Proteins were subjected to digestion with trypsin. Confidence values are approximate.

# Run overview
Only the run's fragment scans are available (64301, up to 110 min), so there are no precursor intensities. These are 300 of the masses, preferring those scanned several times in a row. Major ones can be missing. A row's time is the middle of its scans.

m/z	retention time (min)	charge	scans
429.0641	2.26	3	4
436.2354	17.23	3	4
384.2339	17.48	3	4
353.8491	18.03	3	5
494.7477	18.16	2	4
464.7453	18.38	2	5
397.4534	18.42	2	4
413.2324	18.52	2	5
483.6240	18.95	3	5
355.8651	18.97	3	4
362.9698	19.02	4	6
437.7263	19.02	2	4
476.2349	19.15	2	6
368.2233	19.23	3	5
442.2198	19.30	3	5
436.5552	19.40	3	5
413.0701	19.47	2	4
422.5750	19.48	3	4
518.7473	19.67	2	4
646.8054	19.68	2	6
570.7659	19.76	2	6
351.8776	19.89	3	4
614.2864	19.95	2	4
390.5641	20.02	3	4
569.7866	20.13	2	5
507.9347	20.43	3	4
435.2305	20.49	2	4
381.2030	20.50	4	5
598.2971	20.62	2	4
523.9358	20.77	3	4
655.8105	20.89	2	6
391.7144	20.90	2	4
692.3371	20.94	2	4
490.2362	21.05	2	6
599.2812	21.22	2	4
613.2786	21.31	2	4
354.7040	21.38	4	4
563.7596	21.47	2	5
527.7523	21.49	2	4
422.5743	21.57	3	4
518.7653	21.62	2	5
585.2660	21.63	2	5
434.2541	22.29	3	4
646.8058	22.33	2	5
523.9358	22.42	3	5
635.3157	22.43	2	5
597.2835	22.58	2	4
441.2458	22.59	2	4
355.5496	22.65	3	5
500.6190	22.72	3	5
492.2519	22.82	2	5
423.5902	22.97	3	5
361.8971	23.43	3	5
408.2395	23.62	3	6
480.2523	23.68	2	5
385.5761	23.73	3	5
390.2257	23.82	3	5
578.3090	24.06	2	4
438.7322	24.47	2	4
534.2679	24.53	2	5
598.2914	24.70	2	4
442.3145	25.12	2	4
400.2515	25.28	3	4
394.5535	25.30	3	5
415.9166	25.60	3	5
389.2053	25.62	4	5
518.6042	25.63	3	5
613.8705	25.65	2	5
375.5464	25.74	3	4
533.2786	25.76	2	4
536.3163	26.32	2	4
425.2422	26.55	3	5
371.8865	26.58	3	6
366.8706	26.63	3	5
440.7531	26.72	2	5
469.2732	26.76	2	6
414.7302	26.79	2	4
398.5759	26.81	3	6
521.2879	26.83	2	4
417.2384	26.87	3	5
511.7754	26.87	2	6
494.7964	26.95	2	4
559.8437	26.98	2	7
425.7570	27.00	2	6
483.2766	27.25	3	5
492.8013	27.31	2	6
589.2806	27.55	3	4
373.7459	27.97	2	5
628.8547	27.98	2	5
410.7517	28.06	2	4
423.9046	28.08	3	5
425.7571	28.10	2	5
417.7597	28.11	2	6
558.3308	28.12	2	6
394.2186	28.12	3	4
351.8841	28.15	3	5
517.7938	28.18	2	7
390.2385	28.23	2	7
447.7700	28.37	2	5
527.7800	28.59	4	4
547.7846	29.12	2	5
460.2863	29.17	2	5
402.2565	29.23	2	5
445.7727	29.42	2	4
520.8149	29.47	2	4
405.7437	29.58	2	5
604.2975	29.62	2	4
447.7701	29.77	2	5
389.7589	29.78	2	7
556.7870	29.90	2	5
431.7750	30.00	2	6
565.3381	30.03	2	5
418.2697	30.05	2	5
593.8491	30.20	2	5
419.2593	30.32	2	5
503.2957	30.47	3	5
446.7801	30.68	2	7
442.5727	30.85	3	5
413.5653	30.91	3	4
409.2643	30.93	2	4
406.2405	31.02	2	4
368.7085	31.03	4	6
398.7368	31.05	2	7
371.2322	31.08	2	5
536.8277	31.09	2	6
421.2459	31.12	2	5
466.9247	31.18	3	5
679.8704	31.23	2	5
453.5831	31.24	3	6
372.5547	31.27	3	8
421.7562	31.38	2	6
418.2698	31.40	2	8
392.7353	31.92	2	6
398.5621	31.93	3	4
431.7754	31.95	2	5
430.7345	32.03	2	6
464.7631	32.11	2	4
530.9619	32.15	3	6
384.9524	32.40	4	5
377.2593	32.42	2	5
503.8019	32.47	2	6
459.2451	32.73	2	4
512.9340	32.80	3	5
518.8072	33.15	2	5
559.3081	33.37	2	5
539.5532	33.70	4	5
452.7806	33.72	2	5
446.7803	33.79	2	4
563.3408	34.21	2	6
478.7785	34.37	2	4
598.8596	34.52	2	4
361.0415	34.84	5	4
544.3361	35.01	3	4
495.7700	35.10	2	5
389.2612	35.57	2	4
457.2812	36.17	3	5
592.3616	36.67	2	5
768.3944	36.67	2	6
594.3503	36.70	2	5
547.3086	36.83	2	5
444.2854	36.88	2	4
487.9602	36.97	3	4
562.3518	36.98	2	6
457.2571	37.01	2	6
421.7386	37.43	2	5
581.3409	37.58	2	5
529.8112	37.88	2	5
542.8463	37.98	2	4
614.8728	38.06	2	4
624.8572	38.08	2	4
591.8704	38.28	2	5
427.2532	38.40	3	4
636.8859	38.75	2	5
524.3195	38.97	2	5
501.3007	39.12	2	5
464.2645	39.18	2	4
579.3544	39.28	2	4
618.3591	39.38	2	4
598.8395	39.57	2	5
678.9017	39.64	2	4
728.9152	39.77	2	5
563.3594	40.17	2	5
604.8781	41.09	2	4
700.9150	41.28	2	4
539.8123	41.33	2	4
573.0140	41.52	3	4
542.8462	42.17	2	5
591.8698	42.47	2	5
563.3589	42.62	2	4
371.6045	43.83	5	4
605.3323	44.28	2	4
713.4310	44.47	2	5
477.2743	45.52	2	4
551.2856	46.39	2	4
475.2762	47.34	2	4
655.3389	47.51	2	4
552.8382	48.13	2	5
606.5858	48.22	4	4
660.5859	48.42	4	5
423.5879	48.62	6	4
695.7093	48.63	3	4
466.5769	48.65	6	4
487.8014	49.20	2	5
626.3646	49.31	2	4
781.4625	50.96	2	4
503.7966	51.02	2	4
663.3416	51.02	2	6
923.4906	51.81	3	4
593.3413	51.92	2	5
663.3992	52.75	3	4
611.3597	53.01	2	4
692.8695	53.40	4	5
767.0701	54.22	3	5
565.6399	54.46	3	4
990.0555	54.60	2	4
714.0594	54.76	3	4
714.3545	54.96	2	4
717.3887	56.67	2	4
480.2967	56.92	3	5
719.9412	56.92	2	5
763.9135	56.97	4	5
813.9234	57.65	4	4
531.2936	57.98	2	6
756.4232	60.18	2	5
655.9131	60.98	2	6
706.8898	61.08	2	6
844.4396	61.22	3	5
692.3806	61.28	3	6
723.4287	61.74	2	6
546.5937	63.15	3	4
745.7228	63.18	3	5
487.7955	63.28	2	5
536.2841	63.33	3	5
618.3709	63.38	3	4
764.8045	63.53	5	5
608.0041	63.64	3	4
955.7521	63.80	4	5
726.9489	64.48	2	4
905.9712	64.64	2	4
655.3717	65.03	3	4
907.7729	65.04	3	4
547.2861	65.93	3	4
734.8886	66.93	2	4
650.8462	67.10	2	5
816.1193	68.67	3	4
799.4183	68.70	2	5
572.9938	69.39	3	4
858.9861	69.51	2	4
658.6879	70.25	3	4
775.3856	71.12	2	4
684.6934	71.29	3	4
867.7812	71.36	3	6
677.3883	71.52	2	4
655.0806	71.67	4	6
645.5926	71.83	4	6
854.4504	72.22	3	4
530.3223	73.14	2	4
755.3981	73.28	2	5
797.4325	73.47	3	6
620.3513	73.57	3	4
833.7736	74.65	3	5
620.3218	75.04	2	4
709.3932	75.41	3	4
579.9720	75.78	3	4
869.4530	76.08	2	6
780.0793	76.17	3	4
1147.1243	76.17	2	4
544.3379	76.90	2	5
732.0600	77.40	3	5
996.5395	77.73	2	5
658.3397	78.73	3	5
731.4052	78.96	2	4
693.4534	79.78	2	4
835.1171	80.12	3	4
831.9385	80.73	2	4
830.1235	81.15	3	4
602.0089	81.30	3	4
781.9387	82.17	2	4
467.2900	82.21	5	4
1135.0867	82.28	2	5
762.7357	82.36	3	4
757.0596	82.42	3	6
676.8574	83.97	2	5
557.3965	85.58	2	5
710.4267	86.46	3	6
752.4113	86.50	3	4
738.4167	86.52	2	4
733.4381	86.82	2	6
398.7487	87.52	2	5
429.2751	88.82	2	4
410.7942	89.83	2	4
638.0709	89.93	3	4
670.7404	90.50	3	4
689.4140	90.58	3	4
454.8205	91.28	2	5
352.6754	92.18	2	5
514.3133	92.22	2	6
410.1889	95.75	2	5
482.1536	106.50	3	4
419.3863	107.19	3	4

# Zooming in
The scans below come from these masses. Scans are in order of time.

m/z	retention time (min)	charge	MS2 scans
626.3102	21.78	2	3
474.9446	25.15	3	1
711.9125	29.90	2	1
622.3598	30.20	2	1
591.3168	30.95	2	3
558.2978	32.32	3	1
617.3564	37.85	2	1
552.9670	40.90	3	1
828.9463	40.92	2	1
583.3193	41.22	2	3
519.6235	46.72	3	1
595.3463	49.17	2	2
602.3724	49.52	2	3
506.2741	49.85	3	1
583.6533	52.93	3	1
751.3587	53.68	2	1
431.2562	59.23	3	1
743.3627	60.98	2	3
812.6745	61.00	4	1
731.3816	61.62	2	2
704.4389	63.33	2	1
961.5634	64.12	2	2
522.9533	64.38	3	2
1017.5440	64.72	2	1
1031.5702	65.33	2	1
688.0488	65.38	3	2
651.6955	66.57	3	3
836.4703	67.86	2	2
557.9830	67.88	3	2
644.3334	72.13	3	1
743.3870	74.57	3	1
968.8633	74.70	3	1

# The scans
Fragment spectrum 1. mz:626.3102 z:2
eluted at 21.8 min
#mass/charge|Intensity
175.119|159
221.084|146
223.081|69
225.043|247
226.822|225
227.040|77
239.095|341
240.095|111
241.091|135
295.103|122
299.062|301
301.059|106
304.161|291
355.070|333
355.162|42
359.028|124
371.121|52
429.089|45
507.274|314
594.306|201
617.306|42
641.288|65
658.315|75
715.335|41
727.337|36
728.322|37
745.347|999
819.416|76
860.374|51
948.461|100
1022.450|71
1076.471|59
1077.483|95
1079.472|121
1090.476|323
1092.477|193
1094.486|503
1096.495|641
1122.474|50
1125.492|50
Peak identities: 175.119 y1; 304.161 y2; 355.162 PQE internal; 507.274 b2; 594.306 b3; 617.306 parent-18^2; 641.288 y5-17; 658.315 y5; 727.337 y6-18; 728.322 y6-17; 745.347 y6; 819.416 b5; 860.374 y7; 948.461 b6
Leading candidate: [TMTpro]-SN[Deamidated]SPQEER - firm

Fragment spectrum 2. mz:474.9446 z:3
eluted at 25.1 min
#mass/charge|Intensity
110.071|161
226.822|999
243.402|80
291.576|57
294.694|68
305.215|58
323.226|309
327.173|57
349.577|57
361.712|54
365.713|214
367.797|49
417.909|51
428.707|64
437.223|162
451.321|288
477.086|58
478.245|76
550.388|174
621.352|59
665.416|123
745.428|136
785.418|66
Peak identities: 110.071 H immonium; 305.215 intact tag; 428.707 b5-17^2; 437.223 b5^2; 451.321 y1; 478.245 b6-17^2; 550.388 y2; 621.352 b3; 665.416 y3
Leading candidate: [TMTpro]-TTNHDVK[TMTpro] - good

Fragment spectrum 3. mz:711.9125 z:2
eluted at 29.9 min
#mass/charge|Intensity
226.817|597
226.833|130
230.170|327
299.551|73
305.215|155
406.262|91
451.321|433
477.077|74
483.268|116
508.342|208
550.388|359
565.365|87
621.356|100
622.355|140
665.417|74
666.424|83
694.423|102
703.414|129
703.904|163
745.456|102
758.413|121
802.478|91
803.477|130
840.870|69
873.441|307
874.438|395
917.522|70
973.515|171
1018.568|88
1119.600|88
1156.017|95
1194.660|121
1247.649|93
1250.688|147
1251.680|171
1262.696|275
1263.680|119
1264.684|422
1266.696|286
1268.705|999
The same neutral mass as scan 2, at another charge, but 5 min later. The peaks in common include that scan's b3, y1, y2 and y3.
Peak identities: 305.215 intact tag; 406.262 b1; 451.321 y1; 550.388 y2; 621.356 b3; 665.417 y3; 758.413 b4; 802.478 y4; 873.441 b5
Leading candidate: [TMTpro]-TTNHDVK[TMTpro] - firm

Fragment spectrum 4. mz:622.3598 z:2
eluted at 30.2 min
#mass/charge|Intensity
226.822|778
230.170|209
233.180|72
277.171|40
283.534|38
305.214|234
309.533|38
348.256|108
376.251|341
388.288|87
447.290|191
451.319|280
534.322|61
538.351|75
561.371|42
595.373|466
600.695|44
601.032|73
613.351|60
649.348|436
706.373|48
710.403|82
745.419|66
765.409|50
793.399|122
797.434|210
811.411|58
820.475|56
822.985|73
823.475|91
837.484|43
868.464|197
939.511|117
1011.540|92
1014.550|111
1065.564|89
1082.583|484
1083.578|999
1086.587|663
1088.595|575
Peak identities: 305.214 intact tag; 348.256 a1; 376.251 b1; 447.290 b2; 451.319 y1; 534.322 b3; 538.351 y2; 595.373 y3; 613.351 parent-18^2; 649.348 b4; 706.373 b5; 710.403 y4; 765.409 a6; 793.399 b6; 797.434 y5; 868.464 y6
Leading candidate: [TMTpro]-AASDGSK[TMTpro] - firm

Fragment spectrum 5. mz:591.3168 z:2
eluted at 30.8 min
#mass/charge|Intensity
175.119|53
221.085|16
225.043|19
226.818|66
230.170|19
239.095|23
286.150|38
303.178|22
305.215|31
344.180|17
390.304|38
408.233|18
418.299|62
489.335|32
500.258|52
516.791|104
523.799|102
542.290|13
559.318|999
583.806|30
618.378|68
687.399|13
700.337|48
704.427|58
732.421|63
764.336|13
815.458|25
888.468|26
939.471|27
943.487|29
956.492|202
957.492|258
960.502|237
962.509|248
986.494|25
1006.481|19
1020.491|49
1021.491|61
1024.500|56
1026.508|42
Peak identities: 175.119 y1; 286.150 y2-17; 303.178 y2; 305.215 intact tag; 390.304 a1; 418.299 b1; 489.335 b2; 500.258 y4-64; 559.318 parent-64^2; 618.378 b3; 700.337 y6-64; 704.427 a4; 732.421 b4; 764.336 y6; 815.458 b5-64
Leading candidate: [TMTpro]-IAENM[Oxidation]QR - good

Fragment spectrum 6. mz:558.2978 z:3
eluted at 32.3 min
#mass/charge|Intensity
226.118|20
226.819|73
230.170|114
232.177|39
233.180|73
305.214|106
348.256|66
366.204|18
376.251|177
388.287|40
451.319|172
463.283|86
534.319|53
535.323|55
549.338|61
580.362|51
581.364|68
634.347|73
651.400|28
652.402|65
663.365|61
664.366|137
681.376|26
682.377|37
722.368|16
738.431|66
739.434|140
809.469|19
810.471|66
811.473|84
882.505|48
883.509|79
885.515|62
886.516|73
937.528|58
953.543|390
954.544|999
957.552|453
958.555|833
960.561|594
Peak identities: 305.214 intact tag; 348.256 a1; 376.251 b1; 451.319 y1; 634.347 b4
Leading candidate: [TMTpro]-AGSNPQESM[Oxidation]K[TMTpro] - good

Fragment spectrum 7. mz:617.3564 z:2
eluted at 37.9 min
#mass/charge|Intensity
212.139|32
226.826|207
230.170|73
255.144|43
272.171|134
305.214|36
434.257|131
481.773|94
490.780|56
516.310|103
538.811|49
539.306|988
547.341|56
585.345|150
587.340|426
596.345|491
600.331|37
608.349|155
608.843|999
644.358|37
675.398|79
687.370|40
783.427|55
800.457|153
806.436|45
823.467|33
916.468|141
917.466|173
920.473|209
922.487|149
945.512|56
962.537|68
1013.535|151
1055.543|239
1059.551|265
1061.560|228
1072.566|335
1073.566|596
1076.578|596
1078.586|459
Peak identities: 255.144 y2-17; 272.171 y2; 305.214 intact tag; 434.257 b1; 481.773 b5^2; 547.341 b2; 608.349 parent-18^2; 608.843 parent-17^2; 675.398 b3; 687.370 y5; 783.427 y6-17; 800.457 y6; 806.436 b4; 945.512 b5-17; 962.537 b5
Leading candidate: [TMTpro]-EIQMRPR - firm

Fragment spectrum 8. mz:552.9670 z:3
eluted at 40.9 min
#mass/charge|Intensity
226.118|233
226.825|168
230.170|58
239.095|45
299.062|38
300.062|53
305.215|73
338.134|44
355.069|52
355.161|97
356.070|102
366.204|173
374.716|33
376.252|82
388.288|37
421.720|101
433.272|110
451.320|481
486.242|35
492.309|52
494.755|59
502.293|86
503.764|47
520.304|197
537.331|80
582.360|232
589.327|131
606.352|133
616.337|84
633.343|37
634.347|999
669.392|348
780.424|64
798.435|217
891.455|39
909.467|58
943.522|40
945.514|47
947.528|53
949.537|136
Relative to scan 6, this peptide measures about 15.99 Da lighter. The peaks in common include scan 6's b1, b4 and y1.
Peak identities: 226.118 PQ internal; 305.215 intact tag; 355.161 PQE internal; 376.252 b1; 433.272 b2; 451.320 y1; 492.309 a3; 502.293 b3-18; 503.764 y6-17^2; 520.304 b3; 582.360 y2; 606.352 a4; 616.337 b4-18; 634.347 b4; 669.392 y3; 780.424 y4-18; 798.435 y4; 909.467 y5-17
Leading candidate: [TMTpro]-AGSNPQESMK[TMTpro] - firm

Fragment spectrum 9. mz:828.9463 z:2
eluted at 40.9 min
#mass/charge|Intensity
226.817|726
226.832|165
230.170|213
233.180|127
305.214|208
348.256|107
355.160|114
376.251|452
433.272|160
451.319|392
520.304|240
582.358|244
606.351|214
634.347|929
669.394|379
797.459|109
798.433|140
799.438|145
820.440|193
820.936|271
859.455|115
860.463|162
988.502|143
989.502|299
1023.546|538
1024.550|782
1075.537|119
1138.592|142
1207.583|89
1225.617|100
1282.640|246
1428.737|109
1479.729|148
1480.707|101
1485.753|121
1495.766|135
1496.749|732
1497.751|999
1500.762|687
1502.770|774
Same neutral mass as scan 8, in a different charge state and at about the same time. Shared peaks include that scan's b1, b2, b3, b4, y1, y2, y3 and y4.
Peak identities: 305.214 intact tag; 348.256 a1; 355.160 PQE internal; 376.251 b1; 433.272 b2; 451.319 y1; 520.304 b3; 582.358 y2; 606.351 a4; 634.347 b4; 669.394 y3; 798.433 y4; 799.438 y4 isotope; 820.440 parent-17^2; 820.936 parent-17^2 isotope; 859.455 b6; 988.502 b7; 1023.546 y6; 1075.537 b8; 1207.583 y8-17
Leading candidate: [TMTpro]-AGSNPQESMK[TMTpro] - firm

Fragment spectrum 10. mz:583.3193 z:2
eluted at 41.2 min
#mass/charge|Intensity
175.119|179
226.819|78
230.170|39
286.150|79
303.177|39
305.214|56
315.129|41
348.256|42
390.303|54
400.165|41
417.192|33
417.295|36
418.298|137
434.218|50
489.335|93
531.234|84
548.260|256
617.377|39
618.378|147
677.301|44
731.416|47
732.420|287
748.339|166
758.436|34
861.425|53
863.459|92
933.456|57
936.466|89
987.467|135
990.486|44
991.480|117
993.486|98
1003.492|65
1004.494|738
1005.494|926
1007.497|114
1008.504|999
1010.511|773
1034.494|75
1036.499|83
Against scan 5, this peptide measures about 15.99 Da lighter. Recurring here: scan 5's b1, b2, b3, b4, y1 and y2. Moved by the same mass: scan 5's y6 to 748.339.
Peak identities: 175.119 y1; 286.150 y2-17; 303.177 y2; 305.214 intact tag; 315.129 AEN internal; 390.303 a1; 417.192 y3-17; 418.298 b1; 434.218 y3; 489.335 b2; 531.234 y4-17; 548.260 y4; 618.378 b3; 677.301 y5; 732.420 b4; 748.339 y6; 863.459 b5
Leading candidate: [TMTpro]-IAENMQR - firm

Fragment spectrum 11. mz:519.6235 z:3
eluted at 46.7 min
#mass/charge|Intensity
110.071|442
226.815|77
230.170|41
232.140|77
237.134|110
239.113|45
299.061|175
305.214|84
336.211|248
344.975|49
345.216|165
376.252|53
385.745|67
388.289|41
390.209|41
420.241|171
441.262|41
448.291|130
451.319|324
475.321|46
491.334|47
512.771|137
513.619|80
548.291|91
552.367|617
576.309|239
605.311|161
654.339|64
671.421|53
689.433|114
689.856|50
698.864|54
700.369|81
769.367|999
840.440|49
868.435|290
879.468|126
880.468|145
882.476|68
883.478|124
Peak identities: 110.071 H immonium; 237.134 VH internal; 239.113 HT internal; 305.214 intact tag; 336.211 y3-18^2; 345.216 y3^2; 385.745 y4-18^2; 420.241 b1; 451.319 y1; 513.619 parent-18^3; 552.367 y2; 654.339 b3; 671.421 y3-18; 769.367 b4; 840.440 a5; 868.435 b5
Leading candidate: [TMTpro]-DFSDVHTK[TMTpro] - firm

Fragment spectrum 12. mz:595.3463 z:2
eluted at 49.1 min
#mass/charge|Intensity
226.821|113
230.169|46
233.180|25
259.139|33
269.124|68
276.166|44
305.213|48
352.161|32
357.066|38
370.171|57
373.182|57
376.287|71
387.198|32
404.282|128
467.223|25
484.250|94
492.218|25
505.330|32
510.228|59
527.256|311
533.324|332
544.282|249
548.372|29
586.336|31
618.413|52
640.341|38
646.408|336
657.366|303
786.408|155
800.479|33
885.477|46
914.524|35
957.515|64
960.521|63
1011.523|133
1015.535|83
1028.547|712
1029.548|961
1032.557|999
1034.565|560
Peak identities: 259.139 y2-17; 269.124 PGN internal; 276.166 y2; 305.213 intact tag; 370.171 PGNT internal; 373.182 y3-17; 376.287 a1; 404.282 b1; 505.330 a2; 527.256 y5-17; 533.324 b2; 544.282 y5; 586.336 parent-18^2; 618.413 a3; 640.341 y6-17; 646.408 b3; 657.366 y6; 786.408 y7; 800.479 b5; 914.524 b6
Leading candidate: [TMTpro]-VEIPGNTR - firm

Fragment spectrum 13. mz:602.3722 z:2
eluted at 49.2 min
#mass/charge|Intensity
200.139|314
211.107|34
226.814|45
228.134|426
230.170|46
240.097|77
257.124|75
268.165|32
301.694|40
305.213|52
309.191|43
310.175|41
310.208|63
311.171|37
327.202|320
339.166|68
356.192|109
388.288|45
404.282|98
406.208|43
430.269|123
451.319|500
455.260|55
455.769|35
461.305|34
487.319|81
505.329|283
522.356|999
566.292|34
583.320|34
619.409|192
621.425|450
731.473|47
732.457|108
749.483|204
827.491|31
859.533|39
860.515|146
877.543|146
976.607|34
Peak identities: 200.139 a2; 211.107 b2-17; 228.134 b2; 257.124 QQ internal; 305.213 intact tag; 309.191 b3-18; 310.175 b3-17; 327.202 b3; 356.192 VQQ internal; 451.319 y1; 455.260 b4; 505.329 y2-17; 522.356 y2; 566.292 b5-17; 583.320 b5; 621.425 y3; 731.473 y4-18; 732.457 y4-17; 749.483 y4; 860.515 y5-17; 877.543 y5; 976.607 y6
Leading candidate: NLVQQVAK[TMTpro] - firm

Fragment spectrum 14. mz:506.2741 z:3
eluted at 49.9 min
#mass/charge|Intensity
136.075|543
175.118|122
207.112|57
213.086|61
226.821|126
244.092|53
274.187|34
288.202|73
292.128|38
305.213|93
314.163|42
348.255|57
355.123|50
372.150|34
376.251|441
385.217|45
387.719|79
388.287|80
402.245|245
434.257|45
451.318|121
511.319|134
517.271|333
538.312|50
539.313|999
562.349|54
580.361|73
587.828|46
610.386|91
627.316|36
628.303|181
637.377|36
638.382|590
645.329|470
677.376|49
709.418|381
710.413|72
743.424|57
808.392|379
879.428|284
Peak identities: 136.075 Y immonium; 175.118 y1; 244.092 QD internal; 274.187 y2; 292.128 YQ internal; 305.213 intact tag; 314.163 y5-18^2; 348.255 a1; 372.150 QDQ internal; 376.251 b1; 385.217 y3-17; 402.245 y3; 511.319 a2; 517.271 y4; 539.313 b2; 610.386 a3; 627.316 y5-18; 628.303 y5-17; 638.382 b3; 645.329 y5; 709.418 b4; 808.392 y6; 879.428 y7
Leading candidate: [TMTpro]-AYVAYQDQVR - firm

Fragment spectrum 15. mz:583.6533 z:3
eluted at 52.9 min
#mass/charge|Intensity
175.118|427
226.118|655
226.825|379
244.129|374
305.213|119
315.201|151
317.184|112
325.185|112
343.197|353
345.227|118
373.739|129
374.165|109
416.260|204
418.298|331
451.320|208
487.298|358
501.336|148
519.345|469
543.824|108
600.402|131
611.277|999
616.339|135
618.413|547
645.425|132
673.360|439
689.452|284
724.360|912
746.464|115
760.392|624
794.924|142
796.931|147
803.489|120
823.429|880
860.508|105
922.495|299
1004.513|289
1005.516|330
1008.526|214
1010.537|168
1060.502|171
Peak identities: 175.118 y1; 305.213 intact tag; 416.260 y4; 418.298 b1; 487.298 y5; 501.336 b2-18; 519.345 b2; 600.402 b3-18; 616.339 y6; 618.413 b3; 673.360 y7; 689.452 b4; 746.464 b5; 760.392 y8; 803.489 b6; 860.508 b7; 1060.502 y12
Leading candidate: [TMTpro]-ITVAGGGESGQ[Deamidated]AGAIR - firm

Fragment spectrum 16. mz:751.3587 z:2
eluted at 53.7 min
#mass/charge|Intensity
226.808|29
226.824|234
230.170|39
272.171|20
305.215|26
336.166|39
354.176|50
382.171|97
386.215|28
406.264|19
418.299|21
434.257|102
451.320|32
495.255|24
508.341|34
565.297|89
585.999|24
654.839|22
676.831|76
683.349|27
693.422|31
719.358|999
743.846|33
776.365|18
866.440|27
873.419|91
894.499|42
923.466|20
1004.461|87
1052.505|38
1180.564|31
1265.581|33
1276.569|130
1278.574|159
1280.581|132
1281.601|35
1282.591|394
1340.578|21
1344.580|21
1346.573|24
Peak identities: 305.215 intact tag; 386.215 y3-64; 406.264 a1; 434.257 b1; 565.297 b2; 719.358 parent-64^2; 776.365 y7-64; 866.440 b5; 873.419 y8-64; 923.466 b6; 1004.461 y9-64; 1052.505 b7; 1180.564 b8
Leading candidate: [TMTpro]-EMPGFGEQM[Oxidation]R - firm

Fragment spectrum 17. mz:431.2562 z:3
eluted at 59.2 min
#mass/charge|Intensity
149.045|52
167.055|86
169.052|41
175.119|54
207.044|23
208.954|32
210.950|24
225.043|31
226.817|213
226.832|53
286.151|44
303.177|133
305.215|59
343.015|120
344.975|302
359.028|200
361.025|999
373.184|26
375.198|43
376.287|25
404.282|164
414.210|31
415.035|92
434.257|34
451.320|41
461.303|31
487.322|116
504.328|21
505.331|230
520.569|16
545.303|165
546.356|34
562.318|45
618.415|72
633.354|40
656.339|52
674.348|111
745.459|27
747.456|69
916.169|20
Peak identities: 175.119 y1; 286.151 y2-17; 303.177 y2; 305.215 intact tag; 376.287 a1; 404.282 b1; 414.210 y3-18; 487.322 b2-18; 505.331 b2; 545.303 y4; 618.415 b3; 656.339 y5-18; 674.348 y5; 747.456 b4
Leading candidate: [TMTpro]-VTLEIEQR - firm

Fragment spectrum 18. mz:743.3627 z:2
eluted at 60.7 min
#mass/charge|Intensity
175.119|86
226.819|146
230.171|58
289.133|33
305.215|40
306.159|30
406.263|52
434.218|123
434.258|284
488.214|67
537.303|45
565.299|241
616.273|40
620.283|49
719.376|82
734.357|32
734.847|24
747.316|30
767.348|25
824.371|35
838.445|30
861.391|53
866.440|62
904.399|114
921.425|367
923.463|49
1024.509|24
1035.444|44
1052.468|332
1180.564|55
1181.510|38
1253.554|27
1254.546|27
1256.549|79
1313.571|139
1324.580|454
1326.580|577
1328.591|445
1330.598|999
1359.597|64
Compared with scan 16, this peptide measures about 15.99 Da lighter. The peaks in common include scan 16's b1, b2, b5, b6 and b8.
Peak identities: 175.119 y1; 289.133 y2-17; 305.215 intact tag; 306.159 y2; 406.263 a1; 434.218 y3; 434.258 b1; 488.214 PGFGE internal; 537.303 a2; 565.299 b2; 616.273 PGFGEQ internal; 620.283 y5; 719.376 b4; 734.357 parent-18^2; 734.847 parent-17^2; 767.348 y6; 824.371 y7; 838.445 a5; 866.440 b5; 904.399 y8-17; 921.425 y8; 923.463 b6; 1035.444 y9-17; 1052.468 y9; 1180.564 b8
Leading candidate: [TMTpro]-EMPGFGEQMR - firm

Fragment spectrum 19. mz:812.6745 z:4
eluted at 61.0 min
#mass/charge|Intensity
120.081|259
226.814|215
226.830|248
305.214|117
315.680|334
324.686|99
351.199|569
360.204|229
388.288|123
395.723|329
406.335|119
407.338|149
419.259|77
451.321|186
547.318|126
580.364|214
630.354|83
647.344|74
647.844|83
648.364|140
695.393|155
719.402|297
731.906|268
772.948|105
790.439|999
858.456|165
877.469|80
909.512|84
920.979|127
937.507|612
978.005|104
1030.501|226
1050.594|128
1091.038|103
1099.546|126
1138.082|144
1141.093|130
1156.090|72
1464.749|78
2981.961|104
Peak identities: 120.081 F immonium; 305.214 intact tag; 419.259 b1; 451.321 y1; 547.318 b2; 580.364 y2; 630.354 b3-18; 648.364 b3; 695.393 y3; 719.402 b4; 731.906 y7^2; 790.439 b5; 858.456 y4; 877.469 y9^2; 909.512 a6; 920.979 y10^2; 937.507 b6; 978.005 y11^2; 1030.501 y6; 1050.594 b7; 1091.038 y13-17^2; 1099.546 y13^2; 1156.090 y14^2
Leading candidate: [TMTpro]-NQTAAFINENSQYK[TMTpro]GDYDEK[TMTpro] - firm

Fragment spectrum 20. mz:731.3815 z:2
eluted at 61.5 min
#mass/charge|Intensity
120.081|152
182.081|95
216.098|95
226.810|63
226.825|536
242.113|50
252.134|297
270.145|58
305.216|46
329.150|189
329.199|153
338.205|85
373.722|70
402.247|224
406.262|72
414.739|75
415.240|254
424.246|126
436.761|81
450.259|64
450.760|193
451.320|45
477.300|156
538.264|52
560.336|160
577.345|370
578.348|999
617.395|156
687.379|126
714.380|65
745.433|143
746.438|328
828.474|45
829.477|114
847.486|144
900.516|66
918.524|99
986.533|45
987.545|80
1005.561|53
Peak identities: 120.081 F immonium; 182.081 y1; 216.098 SQ internal; 252.134 ATP-18 internal; 270.145 ATP internal; 305.216 intact tag; 329.150 y2; 406.262 b1; 477.300 b2; 560.336 b3-18; 578.348 b3; 746.438 b5; 829.477 b6-18; 847.486 b6; 900.516 b7-18; 918.524 b7; 987.545 b8-18; 1005.561 b8
Leading candidate: [TMTpro]-TATPATASQFY - firm

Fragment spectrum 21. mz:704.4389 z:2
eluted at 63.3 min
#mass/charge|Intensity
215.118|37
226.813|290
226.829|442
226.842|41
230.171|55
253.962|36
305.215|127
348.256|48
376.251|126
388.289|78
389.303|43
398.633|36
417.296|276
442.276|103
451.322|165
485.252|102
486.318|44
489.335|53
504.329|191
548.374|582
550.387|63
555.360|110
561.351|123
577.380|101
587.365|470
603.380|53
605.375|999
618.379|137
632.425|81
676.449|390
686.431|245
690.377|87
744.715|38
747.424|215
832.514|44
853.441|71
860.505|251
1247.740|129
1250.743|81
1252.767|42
Peak identities: 305.215 intact tag; 348.256 a1; 376.251 b1; 451.322 y1; 489.335 b2; 548.374 y2; 618.379 b3; 747.424 b4; 832.514 a5; 860.505 b5
Leading candidate: [TMTpro]-ALQ[Deamidated]EIPK[TMTpro] - firm

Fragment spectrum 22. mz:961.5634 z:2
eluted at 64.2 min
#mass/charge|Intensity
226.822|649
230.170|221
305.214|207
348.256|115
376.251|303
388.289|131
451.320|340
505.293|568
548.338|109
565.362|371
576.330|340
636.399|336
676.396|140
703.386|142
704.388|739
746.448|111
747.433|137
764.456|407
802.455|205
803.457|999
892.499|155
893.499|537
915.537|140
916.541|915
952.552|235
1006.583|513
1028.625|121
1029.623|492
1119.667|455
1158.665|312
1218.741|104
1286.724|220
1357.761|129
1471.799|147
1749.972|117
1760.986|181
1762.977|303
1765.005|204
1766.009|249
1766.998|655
Peak identities: 305.214 intact tag; 348.256 a1; 376.251 b1; 451.320 y1; 505.293 b2; 548.338 a3; 565.362 y2; 576.330 b3; 636.399 y3; 676.396 a4; 704.388 b4; 746.448 y4-18; 747.433 y4-17; 764.456 y4; 803.457 b5; 893.499 y5; 916.541 b6; 952.552 parent-18^2; 1006.583 y6; 1029.623 b7; 1119.667 y7; 1158.665 b8; 1218.741 y8; 1286.724 b9; 1357.761 b10; 1471.799 b11
Leading candidate: [TMTpro]-AEAQVIIEQANK[TMTpro] - firm

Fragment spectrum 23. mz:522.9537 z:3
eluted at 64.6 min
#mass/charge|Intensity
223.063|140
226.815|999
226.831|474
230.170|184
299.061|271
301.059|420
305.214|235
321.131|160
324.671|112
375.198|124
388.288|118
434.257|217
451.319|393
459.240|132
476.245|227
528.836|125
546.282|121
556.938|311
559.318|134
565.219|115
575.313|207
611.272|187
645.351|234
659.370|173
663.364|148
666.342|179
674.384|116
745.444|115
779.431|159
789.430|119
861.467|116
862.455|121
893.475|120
Peak identities: 305.214 intact tag; 375.198 y3; 434.257 b1; 476.245 y4; 575.313 y5; 666.342 b3; 674.384 y6; 779.431 b4; 893.475 b5
Leading candidate: [TMTpro]-EMTLNVVTAER - firm

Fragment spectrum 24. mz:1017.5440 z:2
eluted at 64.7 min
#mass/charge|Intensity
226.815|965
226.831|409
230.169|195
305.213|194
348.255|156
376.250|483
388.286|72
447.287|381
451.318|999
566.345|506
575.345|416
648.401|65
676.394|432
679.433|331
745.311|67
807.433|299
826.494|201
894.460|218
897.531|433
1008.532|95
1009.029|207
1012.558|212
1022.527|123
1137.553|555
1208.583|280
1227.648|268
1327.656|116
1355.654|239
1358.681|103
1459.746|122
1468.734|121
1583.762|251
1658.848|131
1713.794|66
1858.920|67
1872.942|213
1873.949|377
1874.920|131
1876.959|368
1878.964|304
Peak identities: 305.213 intact tag; 348.255 a1; 376.250 b1; 447.287 b2; 451.318 y1; 566.345 y2; 575.345 b3; 648.401 a4; 676.394 b4; 679.433 y3; 807.433 b5; 826.494 y4; 894.460 b6; 897.531 y5; 1008.532 parent-18^2; 1009.029 parent-17^2; 1012.558 y6; 1022.527 b7; 1137.553 b8; 1208.583 b9; 1227.648 y8; 1327.656 a10; 1355.654 b10; 1358.681 y9; 1459.746 y10; 1468.734 b11; 1583.762 b12; 1658.848 y12
Leading candidate: [TMTpro]-AAQTMSQDAFIDK[TMTpro] - firm

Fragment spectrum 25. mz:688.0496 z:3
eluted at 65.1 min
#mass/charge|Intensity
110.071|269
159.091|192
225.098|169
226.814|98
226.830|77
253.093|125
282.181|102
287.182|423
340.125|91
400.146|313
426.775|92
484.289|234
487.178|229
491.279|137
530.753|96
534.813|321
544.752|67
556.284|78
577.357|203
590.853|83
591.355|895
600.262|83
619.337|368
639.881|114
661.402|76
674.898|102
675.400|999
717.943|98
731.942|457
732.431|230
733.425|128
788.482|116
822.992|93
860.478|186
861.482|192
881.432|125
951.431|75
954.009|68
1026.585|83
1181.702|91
Peak identities: 110.071 H immonium; 225.098 SH internal; 253.093 HD internal; 282.181 IPA internal; 340.125 SHD internal; 400.146 y3; 426.775 b2^2; 484.289 b3^2; 487.178 y4; 534.813 b4^2; 591.355 b5^2; 600.262 y5; 639.881 b6^2; 675.400 b7^2; 731.942 b8^2; 788.482 b9^2; 822.992 b10-18^2; 881.432 y8; 1181.702 b5
Leading candidate: [TMTpro]-K[TMTpro]DDTIPAIISHDE - firm

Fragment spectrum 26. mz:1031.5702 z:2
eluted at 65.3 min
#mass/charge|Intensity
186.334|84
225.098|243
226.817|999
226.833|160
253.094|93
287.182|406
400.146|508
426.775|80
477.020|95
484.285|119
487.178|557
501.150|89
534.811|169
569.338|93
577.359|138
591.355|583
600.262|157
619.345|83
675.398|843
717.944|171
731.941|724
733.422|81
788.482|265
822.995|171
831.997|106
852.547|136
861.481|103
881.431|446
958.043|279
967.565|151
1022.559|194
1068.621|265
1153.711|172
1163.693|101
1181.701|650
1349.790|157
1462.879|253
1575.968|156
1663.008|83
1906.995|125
Same neutral mass as scan 25, in a different charge state and at about the same time. Shared peaks include scan 25's b5, b7^2, b8^2, b9^2, y3, y4, y5 and y8.
Peak identities: 225.098 SH internal; 253.094 HD internal; 400.146 y3; 487.178 y4; 600.262 y5; 675.398 b7^2; 731.941 b8^2; 788.482 b9^2; 822.995 b10-18^2; 831.997 b10^2; 852.547 b2; 881.431 y8; 958.043 b12^2; 967.565 b3; 1022.559 parent-18^2; 1068.621 b4; 1153.711 a5; 1163.693 b5-18; 1181.701 b5; 1349.790 b7; 1462.879 b8; 1575.968 b9; 1663.008 b10
Leading candidate: [TMTpro]-K[TMTpro]DDTIPAIISHDE - firm

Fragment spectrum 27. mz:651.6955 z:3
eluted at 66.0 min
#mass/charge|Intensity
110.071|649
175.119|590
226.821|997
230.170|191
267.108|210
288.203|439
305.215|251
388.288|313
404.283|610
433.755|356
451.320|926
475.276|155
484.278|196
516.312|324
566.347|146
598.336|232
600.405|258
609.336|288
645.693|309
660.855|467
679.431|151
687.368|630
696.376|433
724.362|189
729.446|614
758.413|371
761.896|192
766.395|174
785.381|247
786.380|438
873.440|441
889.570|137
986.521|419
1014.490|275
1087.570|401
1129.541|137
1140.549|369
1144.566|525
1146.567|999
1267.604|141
Peak identities: 110.071 H immonium; 175.119 y1; 267.108 EH internal; 305.215 intact tag; 404.283 b1; 433.755 b5^2; 475.276 b6-18^2; 484.278 b6^2; 598.336 b8^2; 600.405 b3; 645.693 parent-18^3; 687.368 y6; 729.446 b4; 758.413 y7; 766.395 y14-18^2; 873.440 y8; 986.521 y9; 1087.570 y10
Leading candidate: [TMTpro]-VPVEHTLDAVNIADR - firm

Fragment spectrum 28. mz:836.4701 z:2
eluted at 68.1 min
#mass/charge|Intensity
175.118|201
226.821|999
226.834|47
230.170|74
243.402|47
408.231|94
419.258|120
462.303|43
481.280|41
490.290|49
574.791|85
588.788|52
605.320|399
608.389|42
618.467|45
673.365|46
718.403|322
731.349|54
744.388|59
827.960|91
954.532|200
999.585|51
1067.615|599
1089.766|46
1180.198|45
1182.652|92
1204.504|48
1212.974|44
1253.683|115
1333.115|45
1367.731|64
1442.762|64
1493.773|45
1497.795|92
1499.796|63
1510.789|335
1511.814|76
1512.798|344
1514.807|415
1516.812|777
Peak identities: 175.118 y1; 419.258 b1; 462.303 a2; 490.290 b2; 605.320 b3; 673.365 y6; 718.403 b4; 744.388 y7; 827.960 parent-17^2; 954.532 y9; 999.585 b7; 1067.615 y10; 1182.652 y11; 1253.683 y12; 1497.795 b12
Leading candidate: [TMTpro]-NADLPLAQAAIDR - firm

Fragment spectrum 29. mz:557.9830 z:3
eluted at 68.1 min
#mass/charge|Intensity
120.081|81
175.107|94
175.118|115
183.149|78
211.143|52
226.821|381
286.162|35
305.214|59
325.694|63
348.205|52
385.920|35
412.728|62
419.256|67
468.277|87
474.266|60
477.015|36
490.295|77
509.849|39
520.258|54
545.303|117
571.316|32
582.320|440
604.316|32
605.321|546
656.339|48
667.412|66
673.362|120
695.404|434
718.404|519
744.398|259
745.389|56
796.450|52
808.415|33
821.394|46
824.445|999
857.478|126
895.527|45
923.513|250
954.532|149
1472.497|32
Same neutral mass as scan 28, in a different charge state and at about the same time. Recurring here: that scan's b1, b2, b3, b4, y1, y6, y7 and y9.
Peak identities: 175.118 y1; 305.214 intact tag; 419.256 b1; 474.266 y4; 490.295 b2; 545.303 y5; 605.321 b3; 656.339 y6-17; 673.362 y6; 718.404 b4; 744.398 y7; 857.478 y8; 954.532 y9
Leading candidate: [TMTpro]-NADLPLAQAAIDR - firm

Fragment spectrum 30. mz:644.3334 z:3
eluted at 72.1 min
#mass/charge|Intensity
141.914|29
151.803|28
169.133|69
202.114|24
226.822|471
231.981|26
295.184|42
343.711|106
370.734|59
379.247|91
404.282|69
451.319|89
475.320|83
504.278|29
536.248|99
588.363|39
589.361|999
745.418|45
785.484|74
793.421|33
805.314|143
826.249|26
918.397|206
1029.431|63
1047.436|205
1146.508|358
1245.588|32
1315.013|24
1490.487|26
Peak identities: 404.282 b1; 475.320 b2; 536.248 y4; 589.361 b3; 785.484 b5; 805.314 y7; 918.397 y8; 1029.431 y9-18; 1047.436 y9; 1146.508 y10
Leading candidate: [TMTpro]-VANPVVELD[Dehydrated]GDEMTR - tentative; [TMTpro]-VANPVVELDGD[Dehydrated]EMTR - tentative
The site of the modification is ambiguous.

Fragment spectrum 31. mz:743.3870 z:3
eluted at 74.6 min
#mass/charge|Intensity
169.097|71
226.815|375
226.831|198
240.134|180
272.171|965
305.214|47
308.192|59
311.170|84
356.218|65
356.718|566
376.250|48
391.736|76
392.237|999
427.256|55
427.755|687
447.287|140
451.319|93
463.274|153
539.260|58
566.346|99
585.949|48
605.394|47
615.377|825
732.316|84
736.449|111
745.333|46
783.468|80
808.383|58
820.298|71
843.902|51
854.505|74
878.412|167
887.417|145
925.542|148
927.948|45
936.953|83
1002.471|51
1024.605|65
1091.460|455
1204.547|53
Peak identities: 240.134 APA internal; 272.171 y2; 305.214 intact tag; 311.170 APAA internal; 376.250 b1; 447.287 b2; 615.377 b4; 732.316 y6; 783.468 b6; 854.505 b7; 925.542 b8; 1024.605 b9; 1091.460 y9; 1204.547 y10
Leading candidate: [TMTpro]-AAPAPAAAVIPFDTDEDPR - firm

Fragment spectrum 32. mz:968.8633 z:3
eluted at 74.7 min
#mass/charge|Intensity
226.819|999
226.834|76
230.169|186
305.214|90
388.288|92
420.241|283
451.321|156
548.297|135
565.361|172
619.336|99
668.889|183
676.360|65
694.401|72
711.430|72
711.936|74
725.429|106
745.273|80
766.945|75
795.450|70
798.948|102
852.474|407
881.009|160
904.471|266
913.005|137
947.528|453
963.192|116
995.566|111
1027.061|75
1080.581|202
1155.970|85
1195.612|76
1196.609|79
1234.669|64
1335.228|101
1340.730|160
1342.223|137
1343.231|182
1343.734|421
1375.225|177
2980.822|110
Peak identities: 305.214 intact tag; 420.241 b1; 451.321 y1; 548.297 b2; 565.361 y2; 619.336 b3; 668.889 b7^2; 676.360 b4; 694.401 y3; 725.429 b8^2; 795.450 y4; 798.948 b9^2; 852.474 y5; 904.471 b6; 913.005 b11^2; 947.528 parent-64^3; 963.192 parent-17^3; 1027.061 b13^2; 1080.581 y7; 1195.612 y8; 1196.609 y8 isotope; 1234.669 y17-17^2
Leading candidate: [TMTpro]-DQAGIDK[TMTpro]IM[Oxidation]IDLDGTENK[TMTpro] - firm

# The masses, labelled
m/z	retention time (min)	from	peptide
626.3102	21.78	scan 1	[TMTpro]-SN[Deamidated]SPQEER
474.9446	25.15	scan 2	[TMTpro]-TTNHDVK[TMTpro]
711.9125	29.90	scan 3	[TMTpro]-TTNHDVK[TMTpro]
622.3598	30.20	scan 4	[TMTpro]-AASDGSK[TMTpro]
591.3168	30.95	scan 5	[TMTpro]-IAENM[Oxidation]QR
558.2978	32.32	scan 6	[TMTpro]-AGSNPQESM[Oxidation]K[TMTpro]
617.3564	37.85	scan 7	[TMTpro]-EIQMRPR
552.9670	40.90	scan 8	[TMTpro]-AGSNPQESMK[TMTpro]
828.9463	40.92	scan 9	[TMTpro]-AGSNPQESMK[TMTpro]
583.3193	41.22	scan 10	[TMTpro]-IAENMQR
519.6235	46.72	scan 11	[TMTpro]-DFSDVHTK[TMTpro]
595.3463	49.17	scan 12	[TMTpro]-VEIPGNTR
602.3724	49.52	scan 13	NLVQQVAK[TMTpro]
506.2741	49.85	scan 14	[TMTpro]-AYVAYQDQVR
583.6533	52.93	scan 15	[TMTpro]-ITVAGGGESGQ[Deamidated]AGAIR
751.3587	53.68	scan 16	[TMTpro]-EMPGFGEQM[Oxidation]R
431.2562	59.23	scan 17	[TMTpro]-VTLEIEQR
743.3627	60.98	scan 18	[TMTpro]-EMPGFGEQMR
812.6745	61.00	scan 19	[TMTpro]-NQTAAFINENSQYK[TMTpro]GDYDEK[TMTpro]
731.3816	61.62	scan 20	[TMTpro]-TATPATASQFY
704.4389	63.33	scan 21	[TMTpro]-ALQ[Deamidated]EIPK[TMTpro]
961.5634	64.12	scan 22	[TMTpro]-AEAQVIIEQANK[TMTpro]
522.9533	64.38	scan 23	[TMTpro]-EMTLNVVTAER
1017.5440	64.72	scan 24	[TMTpro]-AAQTMSQDAFIDK[TMTpro]
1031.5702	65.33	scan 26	[TMTpro]-K[TMTpro]DDTIPAIISHDE
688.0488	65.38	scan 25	[TMTpro]-K[TMTpro]DDTIPAIISHDE
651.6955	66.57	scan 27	[TMTpro]-VPVEHTLDAVNIADR
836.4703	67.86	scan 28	[TMTpro]-NADLPLAQAAIDR
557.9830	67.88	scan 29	[TMTpro]-NADLPLAQAAIDR
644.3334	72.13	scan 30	[TMTpro]-VANPVVELD[Dehydrated]GDEMTR (site uncertain)
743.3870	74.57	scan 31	[TMTpro]-AAPAPAAAVIPFDTDEDPR
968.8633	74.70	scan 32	[TMTpro]-DQAGIDK[TMTpro]IM[Oxidation]IDLDGTENK[TMTpro]